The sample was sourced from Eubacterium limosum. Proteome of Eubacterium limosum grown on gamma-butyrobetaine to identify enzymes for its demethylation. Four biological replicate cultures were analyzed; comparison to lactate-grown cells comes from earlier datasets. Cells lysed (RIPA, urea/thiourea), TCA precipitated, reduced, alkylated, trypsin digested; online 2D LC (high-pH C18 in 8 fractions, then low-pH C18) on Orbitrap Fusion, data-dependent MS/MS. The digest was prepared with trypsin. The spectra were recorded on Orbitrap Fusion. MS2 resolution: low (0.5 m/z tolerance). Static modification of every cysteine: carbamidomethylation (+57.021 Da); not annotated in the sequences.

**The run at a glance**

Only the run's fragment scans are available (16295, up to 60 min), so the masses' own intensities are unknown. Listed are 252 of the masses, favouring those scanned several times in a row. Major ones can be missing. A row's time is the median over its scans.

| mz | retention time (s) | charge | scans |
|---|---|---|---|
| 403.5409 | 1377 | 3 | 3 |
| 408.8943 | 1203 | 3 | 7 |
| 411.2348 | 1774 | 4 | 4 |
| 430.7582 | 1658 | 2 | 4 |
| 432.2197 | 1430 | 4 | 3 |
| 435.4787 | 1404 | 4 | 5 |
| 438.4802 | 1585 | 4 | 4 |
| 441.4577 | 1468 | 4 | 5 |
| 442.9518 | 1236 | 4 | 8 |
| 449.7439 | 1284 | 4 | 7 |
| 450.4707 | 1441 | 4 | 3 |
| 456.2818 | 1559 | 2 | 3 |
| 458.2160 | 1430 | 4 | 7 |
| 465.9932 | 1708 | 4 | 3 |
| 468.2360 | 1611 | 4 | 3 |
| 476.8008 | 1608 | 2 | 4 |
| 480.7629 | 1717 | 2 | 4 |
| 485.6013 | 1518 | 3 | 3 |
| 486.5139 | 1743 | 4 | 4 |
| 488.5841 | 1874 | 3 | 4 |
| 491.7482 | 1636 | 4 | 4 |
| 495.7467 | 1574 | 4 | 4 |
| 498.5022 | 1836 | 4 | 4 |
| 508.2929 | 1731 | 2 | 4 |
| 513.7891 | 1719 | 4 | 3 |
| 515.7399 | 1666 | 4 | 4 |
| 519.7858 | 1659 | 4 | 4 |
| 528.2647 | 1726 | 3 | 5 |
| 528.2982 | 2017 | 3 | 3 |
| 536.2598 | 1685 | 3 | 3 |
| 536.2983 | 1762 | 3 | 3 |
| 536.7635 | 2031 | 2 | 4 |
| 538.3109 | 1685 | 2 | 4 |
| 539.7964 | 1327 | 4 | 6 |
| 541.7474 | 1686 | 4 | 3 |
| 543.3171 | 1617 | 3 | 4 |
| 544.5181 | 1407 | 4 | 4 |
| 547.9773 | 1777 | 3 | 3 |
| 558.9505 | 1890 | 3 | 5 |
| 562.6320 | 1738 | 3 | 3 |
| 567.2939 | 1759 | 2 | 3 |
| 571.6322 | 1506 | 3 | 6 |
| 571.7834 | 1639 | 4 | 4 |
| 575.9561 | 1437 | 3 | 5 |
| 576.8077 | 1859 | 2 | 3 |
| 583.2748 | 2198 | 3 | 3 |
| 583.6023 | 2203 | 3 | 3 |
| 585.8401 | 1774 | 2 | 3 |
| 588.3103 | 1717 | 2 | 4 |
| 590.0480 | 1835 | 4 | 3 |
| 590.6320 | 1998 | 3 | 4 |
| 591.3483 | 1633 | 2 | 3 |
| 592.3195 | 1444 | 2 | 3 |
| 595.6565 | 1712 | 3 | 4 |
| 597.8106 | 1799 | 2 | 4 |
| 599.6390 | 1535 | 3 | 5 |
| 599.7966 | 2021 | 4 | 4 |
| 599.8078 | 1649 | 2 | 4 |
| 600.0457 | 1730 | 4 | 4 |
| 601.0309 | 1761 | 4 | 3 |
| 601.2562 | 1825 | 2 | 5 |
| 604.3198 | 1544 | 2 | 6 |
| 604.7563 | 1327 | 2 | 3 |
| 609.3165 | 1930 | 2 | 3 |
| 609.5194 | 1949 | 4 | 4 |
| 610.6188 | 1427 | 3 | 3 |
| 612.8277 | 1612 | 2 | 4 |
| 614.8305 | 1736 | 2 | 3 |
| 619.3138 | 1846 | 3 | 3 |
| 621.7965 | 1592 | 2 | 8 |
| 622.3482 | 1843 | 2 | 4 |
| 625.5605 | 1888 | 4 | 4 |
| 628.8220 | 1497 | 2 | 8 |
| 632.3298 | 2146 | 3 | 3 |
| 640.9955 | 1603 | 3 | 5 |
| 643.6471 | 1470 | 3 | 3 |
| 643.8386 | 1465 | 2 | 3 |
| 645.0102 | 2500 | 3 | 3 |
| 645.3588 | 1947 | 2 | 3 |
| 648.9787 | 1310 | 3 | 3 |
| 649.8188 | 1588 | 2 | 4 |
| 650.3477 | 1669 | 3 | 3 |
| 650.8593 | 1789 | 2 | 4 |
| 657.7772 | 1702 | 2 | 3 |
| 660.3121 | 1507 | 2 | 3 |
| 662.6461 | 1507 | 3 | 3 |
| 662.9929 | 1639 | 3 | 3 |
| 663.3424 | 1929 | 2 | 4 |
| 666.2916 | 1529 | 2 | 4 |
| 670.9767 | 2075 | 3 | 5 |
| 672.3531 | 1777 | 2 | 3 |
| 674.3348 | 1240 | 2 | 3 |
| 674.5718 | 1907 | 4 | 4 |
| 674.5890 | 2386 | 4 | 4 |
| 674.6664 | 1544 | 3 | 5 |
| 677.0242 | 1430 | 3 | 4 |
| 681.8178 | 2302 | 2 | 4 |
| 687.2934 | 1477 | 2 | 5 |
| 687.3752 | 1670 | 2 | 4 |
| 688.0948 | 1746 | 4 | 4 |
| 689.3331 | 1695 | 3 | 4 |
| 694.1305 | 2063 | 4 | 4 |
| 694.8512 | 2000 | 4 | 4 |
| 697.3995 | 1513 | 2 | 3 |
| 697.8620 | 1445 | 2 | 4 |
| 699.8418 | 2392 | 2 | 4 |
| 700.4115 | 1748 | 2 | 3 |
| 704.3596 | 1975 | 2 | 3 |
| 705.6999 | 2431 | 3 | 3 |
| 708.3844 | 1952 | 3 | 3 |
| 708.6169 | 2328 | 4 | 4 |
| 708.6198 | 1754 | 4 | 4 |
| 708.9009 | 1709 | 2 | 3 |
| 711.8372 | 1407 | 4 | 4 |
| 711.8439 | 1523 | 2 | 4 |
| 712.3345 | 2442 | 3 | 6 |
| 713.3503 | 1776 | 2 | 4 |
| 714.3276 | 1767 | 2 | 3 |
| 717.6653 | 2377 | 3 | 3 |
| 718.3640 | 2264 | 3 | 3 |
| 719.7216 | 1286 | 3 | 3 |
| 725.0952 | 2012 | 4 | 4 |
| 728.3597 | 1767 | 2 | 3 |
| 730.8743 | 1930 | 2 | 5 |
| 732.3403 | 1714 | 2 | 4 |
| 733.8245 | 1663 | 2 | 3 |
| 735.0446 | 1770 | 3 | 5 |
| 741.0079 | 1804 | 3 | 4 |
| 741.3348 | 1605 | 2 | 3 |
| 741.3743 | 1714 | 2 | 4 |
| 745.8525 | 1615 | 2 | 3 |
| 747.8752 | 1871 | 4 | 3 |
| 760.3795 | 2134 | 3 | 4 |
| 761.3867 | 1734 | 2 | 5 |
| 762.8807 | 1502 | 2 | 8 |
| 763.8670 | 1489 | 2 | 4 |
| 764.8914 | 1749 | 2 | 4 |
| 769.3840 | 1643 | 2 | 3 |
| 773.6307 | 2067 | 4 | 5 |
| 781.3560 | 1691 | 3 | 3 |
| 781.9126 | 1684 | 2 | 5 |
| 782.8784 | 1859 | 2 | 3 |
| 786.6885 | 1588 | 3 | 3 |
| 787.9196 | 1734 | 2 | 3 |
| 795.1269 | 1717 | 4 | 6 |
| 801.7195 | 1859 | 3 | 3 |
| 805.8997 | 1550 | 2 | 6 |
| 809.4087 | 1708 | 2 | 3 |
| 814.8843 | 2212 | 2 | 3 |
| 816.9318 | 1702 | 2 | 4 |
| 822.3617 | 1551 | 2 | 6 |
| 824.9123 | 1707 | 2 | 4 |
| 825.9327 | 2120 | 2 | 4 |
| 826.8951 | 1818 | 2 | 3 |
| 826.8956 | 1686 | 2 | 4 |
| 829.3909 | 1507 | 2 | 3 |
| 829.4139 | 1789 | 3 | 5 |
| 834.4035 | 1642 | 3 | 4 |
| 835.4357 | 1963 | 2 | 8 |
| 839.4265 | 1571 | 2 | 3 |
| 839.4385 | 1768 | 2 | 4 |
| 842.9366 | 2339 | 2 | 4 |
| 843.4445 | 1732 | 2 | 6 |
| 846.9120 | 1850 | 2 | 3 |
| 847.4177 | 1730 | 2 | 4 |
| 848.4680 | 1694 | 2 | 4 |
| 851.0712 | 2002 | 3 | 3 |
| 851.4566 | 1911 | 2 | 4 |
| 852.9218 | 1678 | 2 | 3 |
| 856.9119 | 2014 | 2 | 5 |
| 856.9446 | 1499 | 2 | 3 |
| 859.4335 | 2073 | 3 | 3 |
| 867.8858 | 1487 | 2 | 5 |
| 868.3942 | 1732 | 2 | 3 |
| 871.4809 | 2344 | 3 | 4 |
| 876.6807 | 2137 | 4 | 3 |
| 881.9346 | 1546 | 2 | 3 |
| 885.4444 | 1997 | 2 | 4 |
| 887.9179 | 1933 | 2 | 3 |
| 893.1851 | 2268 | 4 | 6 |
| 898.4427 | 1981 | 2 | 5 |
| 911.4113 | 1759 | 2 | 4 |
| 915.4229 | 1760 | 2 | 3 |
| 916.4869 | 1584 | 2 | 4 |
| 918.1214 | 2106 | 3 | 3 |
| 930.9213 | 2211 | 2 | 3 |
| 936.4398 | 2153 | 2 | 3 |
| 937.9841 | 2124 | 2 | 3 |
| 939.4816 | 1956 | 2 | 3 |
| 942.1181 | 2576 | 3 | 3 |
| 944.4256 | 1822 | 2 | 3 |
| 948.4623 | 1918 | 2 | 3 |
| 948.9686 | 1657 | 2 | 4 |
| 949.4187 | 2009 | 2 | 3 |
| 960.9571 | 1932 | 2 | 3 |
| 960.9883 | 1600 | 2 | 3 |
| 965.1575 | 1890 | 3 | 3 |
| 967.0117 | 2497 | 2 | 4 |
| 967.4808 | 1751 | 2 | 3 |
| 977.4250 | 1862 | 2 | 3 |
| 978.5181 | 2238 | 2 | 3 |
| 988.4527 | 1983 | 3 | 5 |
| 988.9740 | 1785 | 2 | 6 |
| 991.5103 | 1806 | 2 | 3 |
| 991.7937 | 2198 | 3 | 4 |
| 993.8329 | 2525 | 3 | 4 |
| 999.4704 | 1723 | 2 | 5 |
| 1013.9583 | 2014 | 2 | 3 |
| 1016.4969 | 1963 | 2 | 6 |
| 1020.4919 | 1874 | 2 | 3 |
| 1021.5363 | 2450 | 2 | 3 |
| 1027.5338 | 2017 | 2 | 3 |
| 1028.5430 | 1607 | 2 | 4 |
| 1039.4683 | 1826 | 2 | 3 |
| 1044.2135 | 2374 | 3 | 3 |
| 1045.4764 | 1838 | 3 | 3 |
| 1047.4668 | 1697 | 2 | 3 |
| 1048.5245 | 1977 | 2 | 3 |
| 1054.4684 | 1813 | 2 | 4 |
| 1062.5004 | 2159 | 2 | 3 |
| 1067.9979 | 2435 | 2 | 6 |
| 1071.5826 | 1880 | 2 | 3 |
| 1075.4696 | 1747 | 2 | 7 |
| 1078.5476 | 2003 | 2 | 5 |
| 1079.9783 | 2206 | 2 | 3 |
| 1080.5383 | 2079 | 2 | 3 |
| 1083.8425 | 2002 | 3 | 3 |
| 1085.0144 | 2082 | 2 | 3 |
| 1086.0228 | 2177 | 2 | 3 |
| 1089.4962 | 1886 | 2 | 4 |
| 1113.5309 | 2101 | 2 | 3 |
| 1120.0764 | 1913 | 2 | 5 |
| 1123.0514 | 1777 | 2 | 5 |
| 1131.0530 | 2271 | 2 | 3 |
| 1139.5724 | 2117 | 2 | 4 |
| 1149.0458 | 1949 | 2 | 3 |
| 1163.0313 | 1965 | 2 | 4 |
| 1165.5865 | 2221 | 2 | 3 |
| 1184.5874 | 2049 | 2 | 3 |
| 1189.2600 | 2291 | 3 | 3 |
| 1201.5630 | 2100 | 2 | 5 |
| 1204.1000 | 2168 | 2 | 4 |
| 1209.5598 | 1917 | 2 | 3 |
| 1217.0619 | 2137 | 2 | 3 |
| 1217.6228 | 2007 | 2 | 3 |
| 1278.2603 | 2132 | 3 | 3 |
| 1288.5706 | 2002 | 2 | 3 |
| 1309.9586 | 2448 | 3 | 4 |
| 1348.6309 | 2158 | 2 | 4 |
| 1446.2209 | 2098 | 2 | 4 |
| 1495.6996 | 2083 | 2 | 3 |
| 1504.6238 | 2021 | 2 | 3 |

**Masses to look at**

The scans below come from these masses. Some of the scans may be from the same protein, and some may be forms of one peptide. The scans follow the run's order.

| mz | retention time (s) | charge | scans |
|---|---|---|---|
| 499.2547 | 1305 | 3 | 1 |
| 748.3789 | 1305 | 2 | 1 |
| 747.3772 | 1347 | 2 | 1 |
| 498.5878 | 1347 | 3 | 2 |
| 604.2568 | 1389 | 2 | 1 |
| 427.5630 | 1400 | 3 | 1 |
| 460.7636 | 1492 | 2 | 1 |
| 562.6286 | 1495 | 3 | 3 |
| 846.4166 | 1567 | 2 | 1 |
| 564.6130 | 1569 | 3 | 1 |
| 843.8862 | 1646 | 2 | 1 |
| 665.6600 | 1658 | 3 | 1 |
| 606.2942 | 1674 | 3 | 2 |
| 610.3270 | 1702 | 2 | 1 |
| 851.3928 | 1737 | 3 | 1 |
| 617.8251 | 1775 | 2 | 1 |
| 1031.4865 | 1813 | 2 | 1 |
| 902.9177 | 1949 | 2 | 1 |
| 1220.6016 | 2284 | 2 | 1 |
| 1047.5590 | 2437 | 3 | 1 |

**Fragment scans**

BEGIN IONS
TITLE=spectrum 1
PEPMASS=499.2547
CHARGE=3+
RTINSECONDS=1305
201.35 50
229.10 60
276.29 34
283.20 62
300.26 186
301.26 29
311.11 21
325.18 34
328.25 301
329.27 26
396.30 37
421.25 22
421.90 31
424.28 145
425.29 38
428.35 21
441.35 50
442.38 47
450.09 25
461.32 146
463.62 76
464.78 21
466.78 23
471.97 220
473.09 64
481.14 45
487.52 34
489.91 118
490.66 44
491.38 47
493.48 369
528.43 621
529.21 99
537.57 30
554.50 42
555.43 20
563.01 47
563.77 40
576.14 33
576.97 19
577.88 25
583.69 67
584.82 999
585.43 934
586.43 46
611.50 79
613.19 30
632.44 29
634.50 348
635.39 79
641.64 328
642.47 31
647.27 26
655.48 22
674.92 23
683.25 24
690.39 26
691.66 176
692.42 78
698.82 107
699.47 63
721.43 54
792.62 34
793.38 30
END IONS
Matches:
#1 GGNVILTADHGNAEK	0.99
From: 2,3-bisphosphoglycerate-independent phosphoglycerate mutase (gpmI, A0AAC9QRA7)
Labelled peaks: 229.10 b3, 276.29 y2, 300.26 a4, 328.25 b4 or b7++, 424.28 b5-NH3, 425.29 b5-NH3 13C, 441.35 b5, 461.32 y4, 471.97 y9++, 489.91 b10++, 493.48 precursor-H2O+++, 528.43 y10++, 554.50 b6, 555.43 b6 13C, 584.82 y11++, 634.50 y12++, 691.66 y13++

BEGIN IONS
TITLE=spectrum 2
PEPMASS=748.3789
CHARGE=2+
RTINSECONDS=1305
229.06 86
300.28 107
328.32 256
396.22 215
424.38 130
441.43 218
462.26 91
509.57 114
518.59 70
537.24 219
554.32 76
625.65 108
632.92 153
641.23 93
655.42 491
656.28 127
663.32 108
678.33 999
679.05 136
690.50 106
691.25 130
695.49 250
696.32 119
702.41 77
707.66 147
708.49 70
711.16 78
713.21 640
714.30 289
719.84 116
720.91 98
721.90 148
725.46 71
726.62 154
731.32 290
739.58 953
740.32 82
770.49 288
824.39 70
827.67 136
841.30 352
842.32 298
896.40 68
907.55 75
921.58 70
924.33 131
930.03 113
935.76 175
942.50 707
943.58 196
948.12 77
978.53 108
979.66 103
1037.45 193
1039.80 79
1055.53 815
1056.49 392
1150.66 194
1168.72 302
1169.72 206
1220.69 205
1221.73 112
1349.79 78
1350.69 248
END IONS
The same neutral mass as scan 1, at another charge and at about the same time. The peaks in common include scan 1's b3, b5 and b6.
Matches:
#1 GGNVILTADHGNAEK	0.99
From: 2,3-bisphosphoglycerate-independent phosphoglycerate mutase (gpmI, A0AAC9QRA7)
Labelled peaks: 229.06 b3, 300.28 a4, 328.32 b4, 424.38 b5-NH3, 441.43 b5, 537.24 b6-NH3, 554.32 b6, 655.42 y6 or b7, 711.16 y14-H2O++, 726.62 b8, 739.58 precursor-H2O++, 770.49 y7, 841.30 y8, 942.50 y9, 943.58 y9 13C, 978.53 b10, 1055.53 y10, 1056.49 y10 13C, 1150.66 y11-H2O, 1168.72 y11, 1169.72 y11 13C, 1220.69 b13, 1221.73 b13 13C, 1349.79 b14

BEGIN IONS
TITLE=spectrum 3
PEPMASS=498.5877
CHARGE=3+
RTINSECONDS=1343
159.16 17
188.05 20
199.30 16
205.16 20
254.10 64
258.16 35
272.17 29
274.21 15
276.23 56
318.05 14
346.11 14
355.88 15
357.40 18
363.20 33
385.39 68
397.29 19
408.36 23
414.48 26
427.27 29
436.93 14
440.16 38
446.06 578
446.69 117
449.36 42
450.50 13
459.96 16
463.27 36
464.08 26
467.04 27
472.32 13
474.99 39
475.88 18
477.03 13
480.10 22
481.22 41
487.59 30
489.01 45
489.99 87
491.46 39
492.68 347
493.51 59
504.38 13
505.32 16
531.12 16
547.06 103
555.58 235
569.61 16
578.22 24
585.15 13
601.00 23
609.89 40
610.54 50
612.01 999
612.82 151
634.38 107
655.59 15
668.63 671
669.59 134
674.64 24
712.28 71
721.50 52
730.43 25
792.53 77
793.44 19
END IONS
Matches:
#1 ASIIQKPDSYDEK	0.99
From: Pyridine nucleotide-disulfide oxidoreductase (B2M23_07650, A0AAC9QTB7)
Labelled peaks: 254.10 b3-H2O, 258.16 y2-H2O, 272.17 b3, 276.23 y2, 385.39 b4, 446.06 y11+++, 491.46 y8++, 492.68 precursor-H2O+++, 547.06 y9-NH3++, 555.58 y9++, 609.89 b11++, 612.01 y10++, 668.63 y11++

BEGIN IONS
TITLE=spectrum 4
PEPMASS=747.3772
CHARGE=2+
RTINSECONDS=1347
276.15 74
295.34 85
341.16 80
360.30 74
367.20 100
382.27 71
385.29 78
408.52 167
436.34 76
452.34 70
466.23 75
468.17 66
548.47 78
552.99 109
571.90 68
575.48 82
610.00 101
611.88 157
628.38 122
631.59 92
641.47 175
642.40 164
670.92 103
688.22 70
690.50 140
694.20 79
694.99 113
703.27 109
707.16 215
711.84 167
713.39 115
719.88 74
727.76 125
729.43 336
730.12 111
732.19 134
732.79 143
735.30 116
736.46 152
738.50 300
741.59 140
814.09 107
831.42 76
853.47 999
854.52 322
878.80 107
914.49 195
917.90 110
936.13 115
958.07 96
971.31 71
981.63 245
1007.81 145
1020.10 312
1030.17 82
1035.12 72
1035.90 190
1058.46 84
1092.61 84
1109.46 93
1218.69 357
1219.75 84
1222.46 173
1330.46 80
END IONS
The same neutral mass as scan 3, at another charge and at about the same time. Recurring here: that scan's b4, b11++, y2 and y10++.
Matches:
#1 ASIIQKPDSYDEK	0.99
From: Pyridine nucleotide-disulfide oxidoreductase (B2M23_07650, A0AAC9QTB7)
Labelled peaks: 276.15 y2, 367.20 b4-H2O, 385.29 b4, 610.00 b11++, 611.88 y10++, 641.47 b6 or y5, 711.84 y12++, 853.47 y7, 854.52 y7 13C, 981.63 y8, 1092.61 y9-NH3, 1109.46 y9, 1218.69 b11, 1219.75 b11 13C, 1222.46 y10

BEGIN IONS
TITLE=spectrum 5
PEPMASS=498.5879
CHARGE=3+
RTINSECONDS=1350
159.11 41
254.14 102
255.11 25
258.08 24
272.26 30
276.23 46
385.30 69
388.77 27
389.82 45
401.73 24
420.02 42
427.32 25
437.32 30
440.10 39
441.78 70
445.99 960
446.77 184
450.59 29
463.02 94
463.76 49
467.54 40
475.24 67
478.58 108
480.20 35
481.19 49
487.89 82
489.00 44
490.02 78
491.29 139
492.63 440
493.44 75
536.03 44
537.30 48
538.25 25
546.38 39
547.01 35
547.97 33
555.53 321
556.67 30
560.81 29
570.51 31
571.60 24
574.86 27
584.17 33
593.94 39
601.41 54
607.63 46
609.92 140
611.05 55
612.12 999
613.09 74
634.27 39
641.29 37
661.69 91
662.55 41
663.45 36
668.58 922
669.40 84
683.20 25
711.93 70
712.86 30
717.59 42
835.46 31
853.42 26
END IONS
The same precursor as scan 3 and at about the same time. The peaks in common include that scan's b4, b11++, y2, y8++, y9++, y10++, y11++ and y11+++.
Matches:
#1 ASIIQKPDSYDEK	0.99
From: Pyridine nucleotide-disulfide oxidoreductase (B2M23_07650, A0AAC9QTB7)
Labelled peaks: 159.11 b2, 254.14 b3-H2O, 272.26 b3, 276.23 y2, 385.30 b4, 445.99 y11+++, 491.29 y8++, 492.63 precursor-H2O+++, 555.53 y9++, 609.92 b11++, 612.12 y10++, 668.58 y11++, 711.93 y12++

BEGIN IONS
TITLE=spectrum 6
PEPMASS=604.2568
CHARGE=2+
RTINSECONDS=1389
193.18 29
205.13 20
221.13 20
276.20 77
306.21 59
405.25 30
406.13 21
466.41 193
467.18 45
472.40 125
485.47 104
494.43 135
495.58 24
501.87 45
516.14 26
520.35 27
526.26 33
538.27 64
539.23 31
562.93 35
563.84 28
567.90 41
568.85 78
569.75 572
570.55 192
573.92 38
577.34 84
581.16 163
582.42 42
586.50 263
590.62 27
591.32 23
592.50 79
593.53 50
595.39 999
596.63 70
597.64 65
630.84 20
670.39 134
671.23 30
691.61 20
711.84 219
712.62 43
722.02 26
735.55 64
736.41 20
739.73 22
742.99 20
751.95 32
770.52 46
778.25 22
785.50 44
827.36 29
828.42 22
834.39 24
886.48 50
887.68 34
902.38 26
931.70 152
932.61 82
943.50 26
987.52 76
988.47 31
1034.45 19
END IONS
Matches:
#1 GYTTDGSGYMR	0.99
From: Shikimate dehydrogenase (NADP(+)) (aroE, A0AAC9QVJ5)
Labelled peaks: 193.18 a2, 221.13 b2, 306.21 y2, 405.25 b4-H2O, 485.47 y9-H2O++, 494.43 y9++, 520.35 b5-H2O, 526.26 y4, 538.27 b5, 539.23 b5 13C, 577.34 b6-H2O, 670.39 y6, 671.23 y6 13C, 785.50 y7, 886.48 y8, 902.38 b9, 987.52 y9, 988.47 y9 13C

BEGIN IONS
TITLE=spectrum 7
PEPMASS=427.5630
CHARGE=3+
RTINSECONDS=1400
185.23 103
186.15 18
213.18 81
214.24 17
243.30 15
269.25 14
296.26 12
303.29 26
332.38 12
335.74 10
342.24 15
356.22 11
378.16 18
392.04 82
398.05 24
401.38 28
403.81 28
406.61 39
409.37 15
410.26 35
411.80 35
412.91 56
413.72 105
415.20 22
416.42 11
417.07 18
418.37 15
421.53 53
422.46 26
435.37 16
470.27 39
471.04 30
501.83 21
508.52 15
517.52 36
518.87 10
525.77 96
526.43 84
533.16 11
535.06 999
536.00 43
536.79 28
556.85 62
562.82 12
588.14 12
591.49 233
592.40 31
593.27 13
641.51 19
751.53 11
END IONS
Matches:
#1 VLEAIDSDKYK	0.99
From: 2,3-bisphosphoglycerate-independent phosphoglycerate mutase (gpmI, A0AAC9QRA7)
Labelled peaks: 185.23 a2, 213.18 b2, 470.27 y8++, 525.77 y9-H2O++, 526.43 b5, 535.06 y9++, 591.49 y10++

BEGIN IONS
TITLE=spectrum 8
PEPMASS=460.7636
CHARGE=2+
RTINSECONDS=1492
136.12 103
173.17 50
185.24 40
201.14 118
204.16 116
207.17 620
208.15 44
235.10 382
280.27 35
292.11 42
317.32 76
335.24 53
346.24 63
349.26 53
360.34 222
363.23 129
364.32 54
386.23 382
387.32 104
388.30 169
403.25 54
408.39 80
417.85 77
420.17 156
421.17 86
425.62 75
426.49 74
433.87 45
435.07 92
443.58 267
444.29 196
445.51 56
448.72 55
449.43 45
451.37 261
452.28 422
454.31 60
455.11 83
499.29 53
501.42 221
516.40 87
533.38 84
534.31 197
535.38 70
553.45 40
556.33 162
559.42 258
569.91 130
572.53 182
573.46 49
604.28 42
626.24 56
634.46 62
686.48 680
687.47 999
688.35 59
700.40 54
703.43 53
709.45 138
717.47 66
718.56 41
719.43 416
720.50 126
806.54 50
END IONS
Matches:
#1 AYNAIALGK	0.99
From: 2,3-bisphosphoglycerate-independent phosphoglycerate mutase (gpmI, A0AAC9QRA7)
Labelled peaks: 136.12 imm. Y, 204.16 y2, 207.17 a2, 235.10 b2, 317.32 y3, 349.26 b3, 388.30 y4, 403.25 b4-NH3, 420.17 b4, 501.42 y5, 533.38 b5, 572.53 y6, 573.46 y6 13C, 604.28 b6, 686.48 y7, 700.40 b7-NH3, 717.47 b7, 718.56 b7 13C

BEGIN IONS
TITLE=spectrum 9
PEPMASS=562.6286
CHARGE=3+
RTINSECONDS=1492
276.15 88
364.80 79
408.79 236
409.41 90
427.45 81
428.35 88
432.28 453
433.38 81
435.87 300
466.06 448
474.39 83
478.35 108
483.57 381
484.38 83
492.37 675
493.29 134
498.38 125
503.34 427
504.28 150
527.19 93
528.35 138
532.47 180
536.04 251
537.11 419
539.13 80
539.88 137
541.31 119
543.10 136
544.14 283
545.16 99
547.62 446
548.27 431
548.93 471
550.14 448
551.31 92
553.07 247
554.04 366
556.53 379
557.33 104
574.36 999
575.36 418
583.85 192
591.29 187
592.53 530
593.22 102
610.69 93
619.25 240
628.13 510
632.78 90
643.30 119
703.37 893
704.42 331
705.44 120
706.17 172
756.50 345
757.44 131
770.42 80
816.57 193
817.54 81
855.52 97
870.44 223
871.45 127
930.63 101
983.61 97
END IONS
Matches:
#1 KPNTDSLNLEAAGVEK	0.99
From: Pyridine nucleotide-disulfide oxidoreductase (B2M23_07650, A0AAC9QTB7)
Labelled peaks: 276.15 y2, 408.79 y8++, 432.28 y4, 433.38 y4 13C, 435.87 b8++, 466.06 y9++, 492.37 b9++, 503.34 y5, 504.28 y5 13C, 528.35 a5, 574.36 y6, 575.36 y6 13C, 592.53 b11++, 628.13 b12++, 643.30 b6, 703.37 y7, 704.42 y7 13C, 706.17 b14++, 756.50 b7, 757.44 b7 13C, 816.57 y8, 817.54 y8 13C, 870.44 b8, 871.45 b8 13C, 930.63 y9, 983.61 b9

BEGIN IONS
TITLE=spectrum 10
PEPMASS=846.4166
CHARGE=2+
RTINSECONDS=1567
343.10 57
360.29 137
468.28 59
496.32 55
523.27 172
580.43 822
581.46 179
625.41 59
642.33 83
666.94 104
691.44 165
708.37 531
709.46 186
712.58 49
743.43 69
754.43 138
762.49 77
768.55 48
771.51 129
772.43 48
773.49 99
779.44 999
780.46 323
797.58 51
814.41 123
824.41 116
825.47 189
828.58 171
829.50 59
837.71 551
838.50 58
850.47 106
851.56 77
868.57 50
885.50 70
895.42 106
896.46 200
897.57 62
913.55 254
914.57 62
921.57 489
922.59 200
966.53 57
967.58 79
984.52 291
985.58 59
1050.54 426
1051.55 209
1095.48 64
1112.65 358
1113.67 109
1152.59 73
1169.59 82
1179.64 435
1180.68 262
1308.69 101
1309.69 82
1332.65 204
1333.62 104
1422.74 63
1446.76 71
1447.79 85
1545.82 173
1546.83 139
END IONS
Matches:
#1 VGLNEEEAAAQGYNVK	0.99
From: Pyridine nucleotide-disulfide oxidoreductase (B2M23_07650, A0AAC9QTB7)
Labelled peaks: 360.29 y3, 496.32 b5-NH3, 523.27 y4, 580.43 y5, 581.46 y5 13C, 625.41 b6-NH3, 642.33 b6, 691.44 y6-NH3, 708.37 y6, 709.46 y6 13C, 743.43 a7, 754.43 b7-NH3, 762.49 y7-NH3, 768.55 y14++, 771.51 b7, 772.43 b7 13C, 779.44 y7, 780.46 y7 13C, 814.41 a8, 824.41 b8-H2O, 825.47 b8-NH3, 837.71 precursor-H2O++, 850.47 y8, 885.50 a9, 895.42 b9-H2O, 896.46 b9-NH3, 897.57 b9-NH3 13C, 913.55 b9, 914.57 b9 13C, 921.57 y9, 922.59 y9 13C, 966.53 b10-H2O, 967.58 b10-NH3, 984.52 b10, 985.58 b10 13C, 1050.54 y10, 1051.55 y10 13C, 1095.48 b11-NH3, 1112.65 b11, 1113.67 b11 13C, 1152.59 b12-NH3, 1169.59 b12, 1179.64 y11, 1180.68 y11 13C, 1308.69 y12, 1309.69 y12 13C, 1332.65 b13, 1333.62 b13 13C, 1422.74 y13, 1446.76 b14, 1545.82 b15, 1546.83 b15 13C

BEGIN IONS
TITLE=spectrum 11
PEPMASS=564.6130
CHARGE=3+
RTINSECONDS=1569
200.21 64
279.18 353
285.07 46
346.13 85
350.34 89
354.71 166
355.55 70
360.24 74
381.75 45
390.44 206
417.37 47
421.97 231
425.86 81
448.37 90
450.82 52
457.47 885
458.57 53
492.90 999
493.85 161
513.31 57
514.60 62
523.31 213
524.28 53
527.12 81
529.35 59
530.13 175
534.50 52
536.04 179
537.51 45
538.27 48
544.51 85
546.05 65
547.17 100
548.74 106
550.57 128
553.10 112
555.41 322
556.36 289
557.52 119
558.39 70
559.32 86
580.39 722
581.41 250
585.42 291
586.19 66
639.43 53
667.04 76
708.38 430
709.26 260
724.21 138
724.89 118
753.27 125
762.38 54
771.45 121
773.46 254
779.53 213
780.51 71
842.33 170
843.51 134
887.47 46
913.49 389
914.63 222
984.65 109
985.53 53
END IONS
Same neutral mass as scan 10, in a different charge state and at about the same time. Shared peaks include scan 10's b7, b9, y3, y4, y5, y6 and y7.
Matches:
#1 VGLNEEEAAAQGYNVK	0.99
From: Pyridine nucleotide-disulfide oxidoreductase (B2M23_07650, A0AAC9QTB7)
Labelled peaks: 354.71 y6++, 360.24 y3, 390.44 y7++, 421.97 b8++, 425.86 y8++, 448.37 b9-H2O++, 457.47 b9++, 492.90 b10++, 513.31 b5, 523.31 y4, 524.28 y4 13C, 580.39 y5, 581.41 y5 13C, 585.42 b12++, 667.04 b13++, 708.38 y6, 709.26 y6 13C, 724.21 b14++, 762.38 y7-NH3, 771.45 b7, 773.46 b15++, 779.53 y7, 780.51 y7 13C, 842.33 b8, 913.49 b9, 914.63 b9 13C

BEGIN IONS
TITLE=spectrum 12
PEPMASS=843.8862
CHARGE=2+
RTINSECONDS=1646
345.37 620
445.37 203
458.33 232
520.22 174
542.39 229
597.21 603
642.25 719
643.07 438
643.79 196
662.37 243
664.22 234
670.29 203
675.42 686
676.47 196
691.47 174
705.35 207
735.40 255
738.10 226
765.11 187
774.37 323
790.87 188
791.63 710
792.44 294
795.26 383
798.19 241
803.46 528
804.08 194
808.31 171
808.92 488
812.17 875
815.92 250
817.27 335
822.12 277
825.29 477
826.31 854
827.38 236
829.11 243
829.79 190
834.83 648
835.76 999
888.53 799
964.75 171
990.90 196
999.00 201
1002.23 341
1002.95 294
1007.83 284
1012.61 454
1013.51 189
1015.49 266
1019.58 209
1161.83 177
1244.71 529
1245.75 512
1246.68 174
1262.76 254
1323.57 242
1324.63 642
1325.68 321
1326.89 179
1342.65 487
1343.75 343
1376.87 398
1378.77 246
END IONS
Matches:
#1 M[Oxidation]YGGTCINVGCIPTK	0.99
From: Pyridine nucleotide-disulfide oxidoreductase (B2M23_07650, A0AAC9QTB7)
Labelled peaks: 345.37 y3, 458.33 y4, 675.42 y6, 676.47 y6 13C, 774.37 y7, 834.83 precursor-H2O++, 888.53 y8, 1012.61 b9, 1013.51 b9 13C, 1161.83 y10, 1262.76 y11, 1324.63 b12-H2O, 1325.68 b12-H2O 13C, 1342.65 b12, 1343.75 b12 13C, 1376.87 y13

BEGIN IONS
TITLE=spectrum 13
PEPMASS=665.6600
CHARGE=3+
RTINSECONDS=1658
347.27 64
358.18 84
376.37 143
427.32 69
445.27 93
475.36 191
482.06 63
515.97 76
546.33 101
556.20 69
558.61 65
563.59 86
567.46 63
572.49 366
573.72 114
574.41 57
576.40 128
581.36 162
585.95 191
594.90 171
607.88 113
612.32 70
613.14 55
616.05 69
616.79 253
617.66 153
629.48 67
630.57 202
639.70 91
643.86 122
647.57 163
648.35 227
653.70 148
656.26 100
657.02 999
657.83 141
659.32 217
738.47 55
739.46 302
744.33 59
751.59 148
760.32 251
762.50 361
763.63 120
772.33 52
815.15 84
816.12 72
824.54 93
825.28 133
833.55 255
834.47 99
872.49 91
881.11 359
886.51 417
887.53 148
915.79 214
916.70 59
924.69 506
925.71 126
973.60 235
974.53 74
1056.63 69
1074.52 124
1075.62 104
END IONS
Matches:
#1 HTGCIASAYSIADTAQLSK isolated at M+1	0.90
From: Shikimate dehydrogenase (NADP(+)) (aroE, A0AAC9QVJ5)
Labelled peaks: 347.27 y3, 475.36 y4, 515.97 b10-H2O++, 546.33 y5, 572.49 b11-H2O++, 581.36 b11++, 607.88 b12-H2O++, 616.79 b12++, 629.48 y6-H2O, 647.57 y6, 751.59 b15-H2O++, 760.32 b15++, 762.50 y7, 763.63 y7 13C, 824.54 b16++, 833.55 y8, 834.47 y8 13C, 881.11 b17++, 924.69 b18++

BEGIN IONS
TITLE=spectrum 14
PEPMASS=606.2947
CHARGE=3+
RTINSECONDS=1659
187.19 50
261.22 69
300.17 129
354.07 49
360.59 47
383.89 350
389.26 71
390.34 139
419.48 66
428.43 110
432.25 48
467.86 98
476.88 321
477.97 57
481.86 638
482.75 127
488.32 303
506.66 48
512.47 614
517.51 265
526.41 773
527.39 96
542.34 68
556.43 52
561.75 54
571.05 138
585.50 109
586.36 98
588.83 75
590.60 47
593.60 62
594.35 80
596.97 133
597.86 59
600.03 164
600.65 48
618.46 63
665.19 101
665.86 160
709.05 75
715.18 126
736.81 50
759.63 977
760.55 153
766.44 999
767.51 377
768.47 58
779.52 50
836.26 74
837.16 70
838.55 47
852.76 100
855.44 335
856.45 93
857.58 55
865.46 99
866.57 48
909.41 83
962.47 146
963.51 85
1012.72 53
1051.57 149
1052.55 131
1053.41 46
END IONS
Matches:
#1 LWTGHEMPVYDVQNK	0.99
From: Shikimate dehydrogenase (NADP(+)) (aroE, A0AAC9QVJ5)
Labelled peaks: 261.22 y2, 300.17 b2, 383.89 y6++, 389.26 y3, 428.43 b7++, 467.86 b8-H2O++, 476.88 b8++, 481.86 y8++, 488.32 y4, 517.51 b9-H2O++, 526.41 b9++, 665.19 b11++, 709.05 y12++, 715.18 b12++, 759.63 y13++, 766.44 y6, 767.51 y6 13C, 852.76 y14++, 855.44 b7, 856.45 b7 13C, 865.46 y7, 866.57 y7 13C, 962.47 y8, 963.51 y8 13C, 1051.57 b9

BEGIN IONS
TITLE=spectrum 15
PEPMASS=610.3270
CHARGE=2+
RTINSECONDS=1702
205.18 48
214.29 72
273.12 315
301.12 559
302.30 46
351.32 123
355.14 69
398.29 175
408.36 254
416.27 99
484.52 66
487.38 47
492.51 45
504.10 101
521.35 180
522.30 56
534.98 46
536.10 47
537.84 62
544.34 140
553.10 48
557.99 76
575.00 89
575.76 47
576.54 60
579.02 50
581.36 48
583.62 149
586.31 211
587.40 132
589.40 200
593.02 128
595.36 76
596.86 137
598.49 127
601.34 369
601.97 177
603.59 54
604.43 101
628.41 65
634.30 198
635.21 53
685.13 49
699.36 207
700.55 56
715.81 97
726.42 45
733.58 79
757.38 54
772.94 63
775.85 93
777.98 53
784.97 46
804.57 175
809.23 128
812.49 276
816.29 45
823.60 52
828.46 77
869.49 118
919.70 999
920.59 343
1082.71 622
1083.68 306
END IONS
Matches:
#1 HYDAVIIGFGK	0.99
From: Pyridine nucleotide-disulfide oxidoreductase (B2M23_07650, A0AAC9QTB7)
Labelled peaks: 273.12 a2, 301.12 b2, 351.32 y3, 398.29 b3-H2O, 408.36 y4, 416.27 b3, 487.38 b4, 521.35 y5, 522.30 y5 13C, 586.31 b5, 601.34 precursor-H2O++, 634.30 y6, 635.21 y6 13C, 699.36 b6, 700.55 b6 13C, 733.58 y7, 804.57 y8, 812.49 b7, 869.49 b8, 919.70 y9, 920.59 y9 13C, 1082.71 y10, 1083.68 y10 13C

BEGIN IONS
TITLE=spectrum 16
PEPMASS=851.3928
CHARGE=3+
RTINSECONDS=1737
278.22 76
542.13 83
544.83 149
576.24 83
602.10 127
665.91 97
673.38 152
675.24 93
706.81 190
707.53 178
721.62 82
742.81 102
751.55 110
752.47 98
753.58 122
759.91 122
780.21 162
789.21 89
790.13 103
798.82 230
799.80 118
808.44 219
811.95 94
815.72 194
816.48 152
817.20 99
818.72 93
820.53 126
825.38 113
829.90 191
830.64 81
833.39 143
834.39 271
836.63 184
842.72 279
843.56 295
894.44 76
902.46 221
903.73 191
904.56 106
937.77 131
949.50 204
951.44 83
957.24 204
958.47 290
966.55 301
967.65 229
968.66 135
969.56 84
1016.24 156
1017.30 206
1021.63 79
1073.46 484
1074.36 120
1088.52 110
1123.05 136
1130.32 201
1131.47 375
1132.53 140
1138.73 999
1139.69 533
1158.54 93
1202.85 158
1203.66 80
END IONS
Matches: no confident match

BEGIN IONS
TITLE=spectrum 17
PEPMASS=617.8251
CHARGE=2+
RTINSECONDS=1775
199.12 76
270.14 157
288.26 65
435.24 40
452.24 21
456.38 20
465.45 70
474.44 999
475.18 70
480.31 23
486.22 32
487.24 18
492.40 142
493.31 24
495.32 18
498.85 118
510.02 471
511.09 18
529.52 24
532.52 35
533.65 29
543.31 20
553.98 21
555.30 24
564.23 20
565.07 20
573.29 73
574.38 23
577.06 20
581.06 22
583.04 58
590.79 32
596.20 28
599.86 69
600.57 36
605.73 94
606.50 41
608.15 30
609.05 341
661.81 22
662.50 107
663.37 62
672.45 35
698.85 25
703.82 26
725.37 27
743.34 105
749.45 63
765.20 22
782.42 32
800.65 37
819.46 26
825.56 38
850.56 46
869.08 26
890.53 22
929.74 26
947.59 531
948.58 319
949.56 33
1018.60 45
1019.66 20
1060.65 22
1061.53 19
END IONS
Matches:
#1 DTAPTSGLGFIR	0.99
From: 2,3-bisphosphoglycerate-independent phosphoglycerate mutase (gpmI, A0AAC9QRA7)
Labelled peaks: 199.12 b2-H2O, 270.14 b3-H2O, 435.24 y3, 474.44 y9++, 486.22 b5, 492.40 y4, 493.31 y4 13C, 510.02 y10++, 555.30 b6-H2O, 573.29 b6, 574.38 b6 13C, 609.05 precursor-H2O++, 662.50 y6, 725.37 b8-H2O, 743.34 b8, 749.45 y7, 782.42 b9-H2O, 850.56 y8, 947.59 y9, 948.58 y9 13C, 1018.60 y10, 1019.66 y10 13C, 1060.65 b11

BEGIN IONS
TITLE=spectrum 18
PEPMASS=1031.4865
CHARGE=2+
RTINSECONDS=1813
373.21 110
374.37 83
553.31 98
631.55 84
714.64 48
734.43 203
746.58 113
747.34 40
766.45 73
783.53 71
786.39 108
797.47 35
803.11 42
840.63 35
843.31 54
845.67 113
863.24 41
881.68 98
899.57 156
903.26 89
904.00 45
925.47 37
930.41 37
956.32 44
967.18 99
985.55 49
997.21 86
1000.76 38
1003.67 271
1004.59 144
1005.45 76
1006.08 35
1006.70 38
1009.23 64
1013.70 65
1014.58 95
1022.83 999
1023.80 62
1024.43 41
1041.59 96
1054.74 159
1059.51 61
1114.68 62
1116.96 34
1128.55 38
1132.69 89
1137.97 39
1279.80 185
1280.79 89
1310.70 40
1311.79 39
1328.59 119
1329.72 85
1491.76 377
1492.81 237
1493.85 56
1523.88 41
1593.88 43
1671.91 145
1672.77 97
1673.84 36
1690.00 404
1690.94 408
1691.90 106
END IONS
Matches:
#1 EKDPTPDFEPGDFTLPEK	0.99
From: BCCT family transporter (PTZ04_18750, A0ABT5UVC4)
Labelled peaks: 373.21 b3 or y3, 553.31 b5-H2O, 631.55 y11-H2O++, 734.43 y6, 746.58 y13++, 766.45 b7-NH3, 783.53 b7, 845.67 y15++ or b15++, 903.26 y16++, 930.41 b8, 967.18 y17++, 985.55 y9-H2O, 1003.67 y9, 1004.59 y9 13C, 1022.83 precursor-H2O++, 1041.59 b9-H2O, 1059.51 b9, 1114.68 y10-H2O, 1128.55 a10, 1132.69 y10, 1279.80 y11, 1280.79 y11 13C, 1310.70 b12-H2O, 1311.79 b12-H2O 13C, 1328.59 b12, 1329.72 b12 13C, 1491.76 y13, 1492.81 y13 13C, 1671.91 b15-H2O or y15-H2O, 1690.00 y15, 1690.94 y15 13C

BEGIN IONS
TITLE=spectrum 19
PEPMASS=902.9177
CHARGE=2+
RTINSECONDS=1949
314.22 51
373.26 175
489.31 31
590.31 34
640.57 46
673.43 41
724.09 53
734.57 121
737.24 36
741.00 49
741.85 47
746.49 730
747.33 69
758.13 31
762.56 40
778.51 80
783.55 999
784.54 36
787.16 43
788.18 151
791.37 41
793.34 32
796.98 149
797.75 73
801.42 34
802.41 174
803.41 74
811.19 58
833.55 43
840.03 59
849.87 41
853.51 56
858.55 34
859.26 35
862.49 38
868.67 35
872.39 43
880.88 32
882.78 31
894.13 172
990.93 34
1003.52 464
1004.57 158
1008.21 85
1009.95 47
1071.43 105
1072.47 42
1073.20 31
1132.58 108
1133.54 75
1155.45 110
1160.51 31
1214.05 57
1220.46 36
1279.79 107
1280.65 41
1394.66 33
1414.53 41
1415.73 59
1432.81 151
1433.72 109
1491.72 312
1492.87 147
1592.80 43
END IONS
Relative to scan 18, this peptide measures about 257.14 Da lighter. The peaks in common include that scan's y6, y9, y10, y11, y13 and y13++. Moved by the same mass: scan 18's b8 to 673.43 (b6 here), b9 to 802.41 (b7 here), b12 to 1071.43 (b10 here).
Matches:
#1 DPTPDFEPGDFTLPEK	0.99
From: BCCT family transporter (PTZ04_18750, A0ABT5UVC4)
Labelled peaks: 314.22 b3, 373.26 y3, 640.57 y11++, 673.43 b6, 734.57 y6, 746.49 y13++, 788.18 y14-H2O++, 796.98 y14++, 802.41 b7, 803.41 b7 13C, 894.13 precursor-H2O++, 1003.52 y9, 1004.57 y9 13C, 1071.43 b10, 1072.47 b10 13C, 1132.58 y10, 1133.54 y10 13C, 1279.79 y11, 1280.65 y11 13C, 1394.66 y12, 1432.81 b13, 1433.72 b13 13C, 1491.72 y13, 1492.87 y13 13C, 1592.80 y14

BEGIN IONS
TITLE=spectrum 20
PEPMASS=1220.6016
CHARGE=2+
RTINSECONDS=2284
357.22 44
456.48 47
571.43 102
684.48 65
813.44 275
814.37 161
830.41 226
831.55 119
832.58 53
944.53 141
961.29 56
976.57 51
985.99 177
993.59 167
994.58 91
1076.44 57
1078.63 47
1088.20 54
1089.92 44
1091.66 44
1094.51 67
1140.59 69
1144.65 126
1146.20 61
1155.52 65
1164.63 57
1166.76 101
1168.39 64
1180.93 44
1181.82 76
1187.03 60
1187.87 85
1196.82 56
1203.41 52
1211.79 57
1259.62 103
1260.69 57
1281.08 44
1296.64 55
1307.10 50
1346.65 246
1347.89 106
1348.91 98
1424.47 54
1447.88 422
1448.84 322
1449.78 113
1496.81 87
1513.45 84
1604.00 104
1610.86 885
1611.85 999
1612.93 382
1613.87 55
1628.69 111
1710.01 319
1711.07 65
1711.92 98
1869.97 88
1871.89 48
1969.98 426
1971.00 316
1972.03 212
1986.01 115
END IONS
Matches:
#1 GIEGNPYVYTSDSLMELDVLPK	0.99
From: Pyridine nucleotide-disulfide oxidoreductase (B2M23_07650, A0AAC9QTB7)
Labelled peaks: 456.48 y4, 571.43 y5, 684.48 y6, 813.44 y7 or b8-NH3, 830.41 b8, 831.55 b8 13C, 944.53 y8, 985.99 y17++, 993.59 b9, 994.58 b9 13C, 1076.44 b10-H2O, 1094.51 b10, 1144.65 y10, 1164.63 b11-NH3, 1211.79 precursor-H2O++, 1259.62 y11, 1260.69 y11 13C, 1296.64 b12, 1346.65 y12, 1447.88 y13, 1448.84 y13 13C, 1496.81 b14, 1610.86 y14, 1611.85 y14 13C, 1710.01 y15, 1711.07 y15 13C, 1869.97 b17, 1969.98 y17, 1971.00 y17 13C

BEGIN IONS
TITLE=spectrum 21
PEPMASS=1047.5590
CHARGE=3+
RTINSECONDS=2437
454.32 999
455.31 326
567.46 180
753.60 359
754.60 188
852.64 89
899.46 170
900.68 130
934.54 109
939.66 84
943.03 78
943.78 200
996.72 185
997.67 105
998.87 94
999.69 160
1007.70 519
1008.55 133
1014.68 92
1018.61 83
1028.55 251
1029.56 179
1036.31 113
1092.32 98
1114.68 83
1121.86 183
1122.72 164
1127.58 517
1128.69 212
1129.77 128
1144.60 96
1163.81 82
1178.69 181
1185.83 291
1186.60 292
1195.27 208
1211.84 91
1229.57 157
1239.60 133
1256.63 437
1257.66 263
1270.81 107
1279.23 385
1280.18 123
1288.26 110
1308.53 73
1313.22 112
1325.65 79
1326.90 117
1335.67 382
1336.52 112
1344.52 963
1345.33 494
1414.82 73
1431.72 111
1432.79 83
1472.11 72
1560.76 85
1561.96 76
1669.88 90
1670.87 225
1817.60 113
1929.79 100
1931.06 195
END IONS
Matches:
#1 IETAEEILEVEGDQIFINTGSVSVIPPIK	0.90
From: Pyridine nucleotide-disulfide oxidoreductase (B2M23_07650, A0AAC9QTB7)
Labelled peaks: 454.32 y4, 455.31 y4 13C, 567.46 y5, 753.60 y7, 754.60 y7 13C, 852.64 y8, 899.46 b8, 939.66 y9, 943.03 y18++, 996.72 y10, 997.67 y10 13C, 1007.70 y19++, 1028.55 b9, 1029.56 b9 13C, 1121.86 y21++, 1127.58 b10, 1128.69 b10 13C, 1185.83 b22-H2O++, 1211.84 y12, 1256.63 b11, 1257.66 b11 13C, 1335.67 b25-H2O++, 1344.52 b25++, 1472.11 y14, 1669.88 b15

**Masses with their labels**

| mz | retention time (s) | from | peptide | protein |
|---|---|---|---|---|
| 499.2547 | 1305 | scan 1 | GGNVILTADHGNAEK | gpmI |
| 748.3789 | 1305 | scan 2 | GGNVILTADHGNAEK | gpmI |
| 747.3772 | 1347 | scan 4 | ASIIQKPDSYDEK | Pyridine nucleotide-disulfide oxidoreductase (A0AAC9QTB7) |
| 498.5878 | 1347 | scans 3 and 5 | ASIIQKPDSYDEK | Pyridine nucleotide-disulfide oxidoreductase (A0AAC9QTB7) |
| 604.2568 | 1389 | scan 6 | GYTTDGSGYMR | aroE |
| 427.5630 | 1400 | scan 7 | VLEAIDSDKYK | gpmI |
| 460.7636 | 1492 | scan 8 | AYNAIALGK | gpmI |
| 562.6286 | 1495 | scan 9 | KPNTDSLNLEAAGVEK | Pyridine nucleotide-disulfide oxidoreductase (A0AAC9QTB7) |
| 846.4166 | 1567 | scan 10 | VGLNEEEAAAQGYNVK | Pyridine nucleotide-disulfide oxidoreductase (A0AAC9QTB7) |
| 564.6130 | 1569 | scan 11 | VGLNEEEAAAQGYNVK | Pyridine nucleotide-disulfide oxidoreductase (A0AAC9QTB7) |
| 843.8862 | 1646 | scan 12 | M[Oxidation]YGGTCINVGCIPTK | Pyridine nucleotide-disulfide oxidoreductase (A0AAC9QTB7) |
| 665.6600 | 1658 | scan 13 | HTGCIASAYSIADTAQLSK isolated at M+1 | aroE |
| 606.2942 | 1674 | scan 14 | LWTGHEMPVYDVQNK | aroE |
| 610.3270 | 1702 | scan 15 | HYDAVIIGFGK | Pyridine nucleotide-disulfide oxidoreductase (A0AAC9QTB7) |
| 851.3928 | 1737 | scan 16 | unknown | - |
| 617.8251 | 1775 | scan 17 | DTAPTSGLGFIR | gpmI |
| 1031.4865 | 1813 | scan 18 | EKDPTPDFEPGDFTLPEK | BCCT family transporter (A0ABT5UVC4) |
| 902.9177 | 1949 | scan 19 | DPTPDFEPGDFTLPEK | BCCT family transporter (A0ABT5UVC4) |
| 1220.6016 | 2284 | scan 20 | GIEGNPYVYTSDSLMELDVLPK | Pyridine nucleotide-disulfide oxidoreductase (A0AAC9QTB7) |
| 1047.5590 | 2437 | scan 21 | IETAEEILEVEGDQIFINTGSVSVIPPIK | Pyridine nucleotide-disulfide oxidoreductase (A0AAC9QTB7) |

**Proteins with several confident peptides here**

- Scans 1, 2, 7, 8 and 17: 4 peptides of 2,3-bisphosphoglycerate-independent phosphoglycerate mutase (gpmI, A0AAC9QRA7). These scans cover residues 154-165, 201-209, 380-390 and 433-447 of its 510 residues.
- Scans 3, 4, 5, 9, 10, 11, 12, 15, 20 and 21: 7 peptides of Pyridine nucleotide-disulfide oxidoreductase (B2M23_07650, A0AAC9QTB7). These scans cover residues 3-13, 38-52, 60-72, 121-171, 269-284 and 356-371 of its 454 residues.
- Scans 6, 13 and 14: 3 peptides of Shikimate dehydrogenase (NADP(+)) (aroE, A0AAC9QVJ5). These scans cover residues 104-114, 172-190 and 267-281 of its 284 residues.
- Scans 18 and 19: 2 peptides of BCCT family transporter (PTZ04_18750, A0ABT5UVC4). These scans cover residues 508-525 of its 537 residues.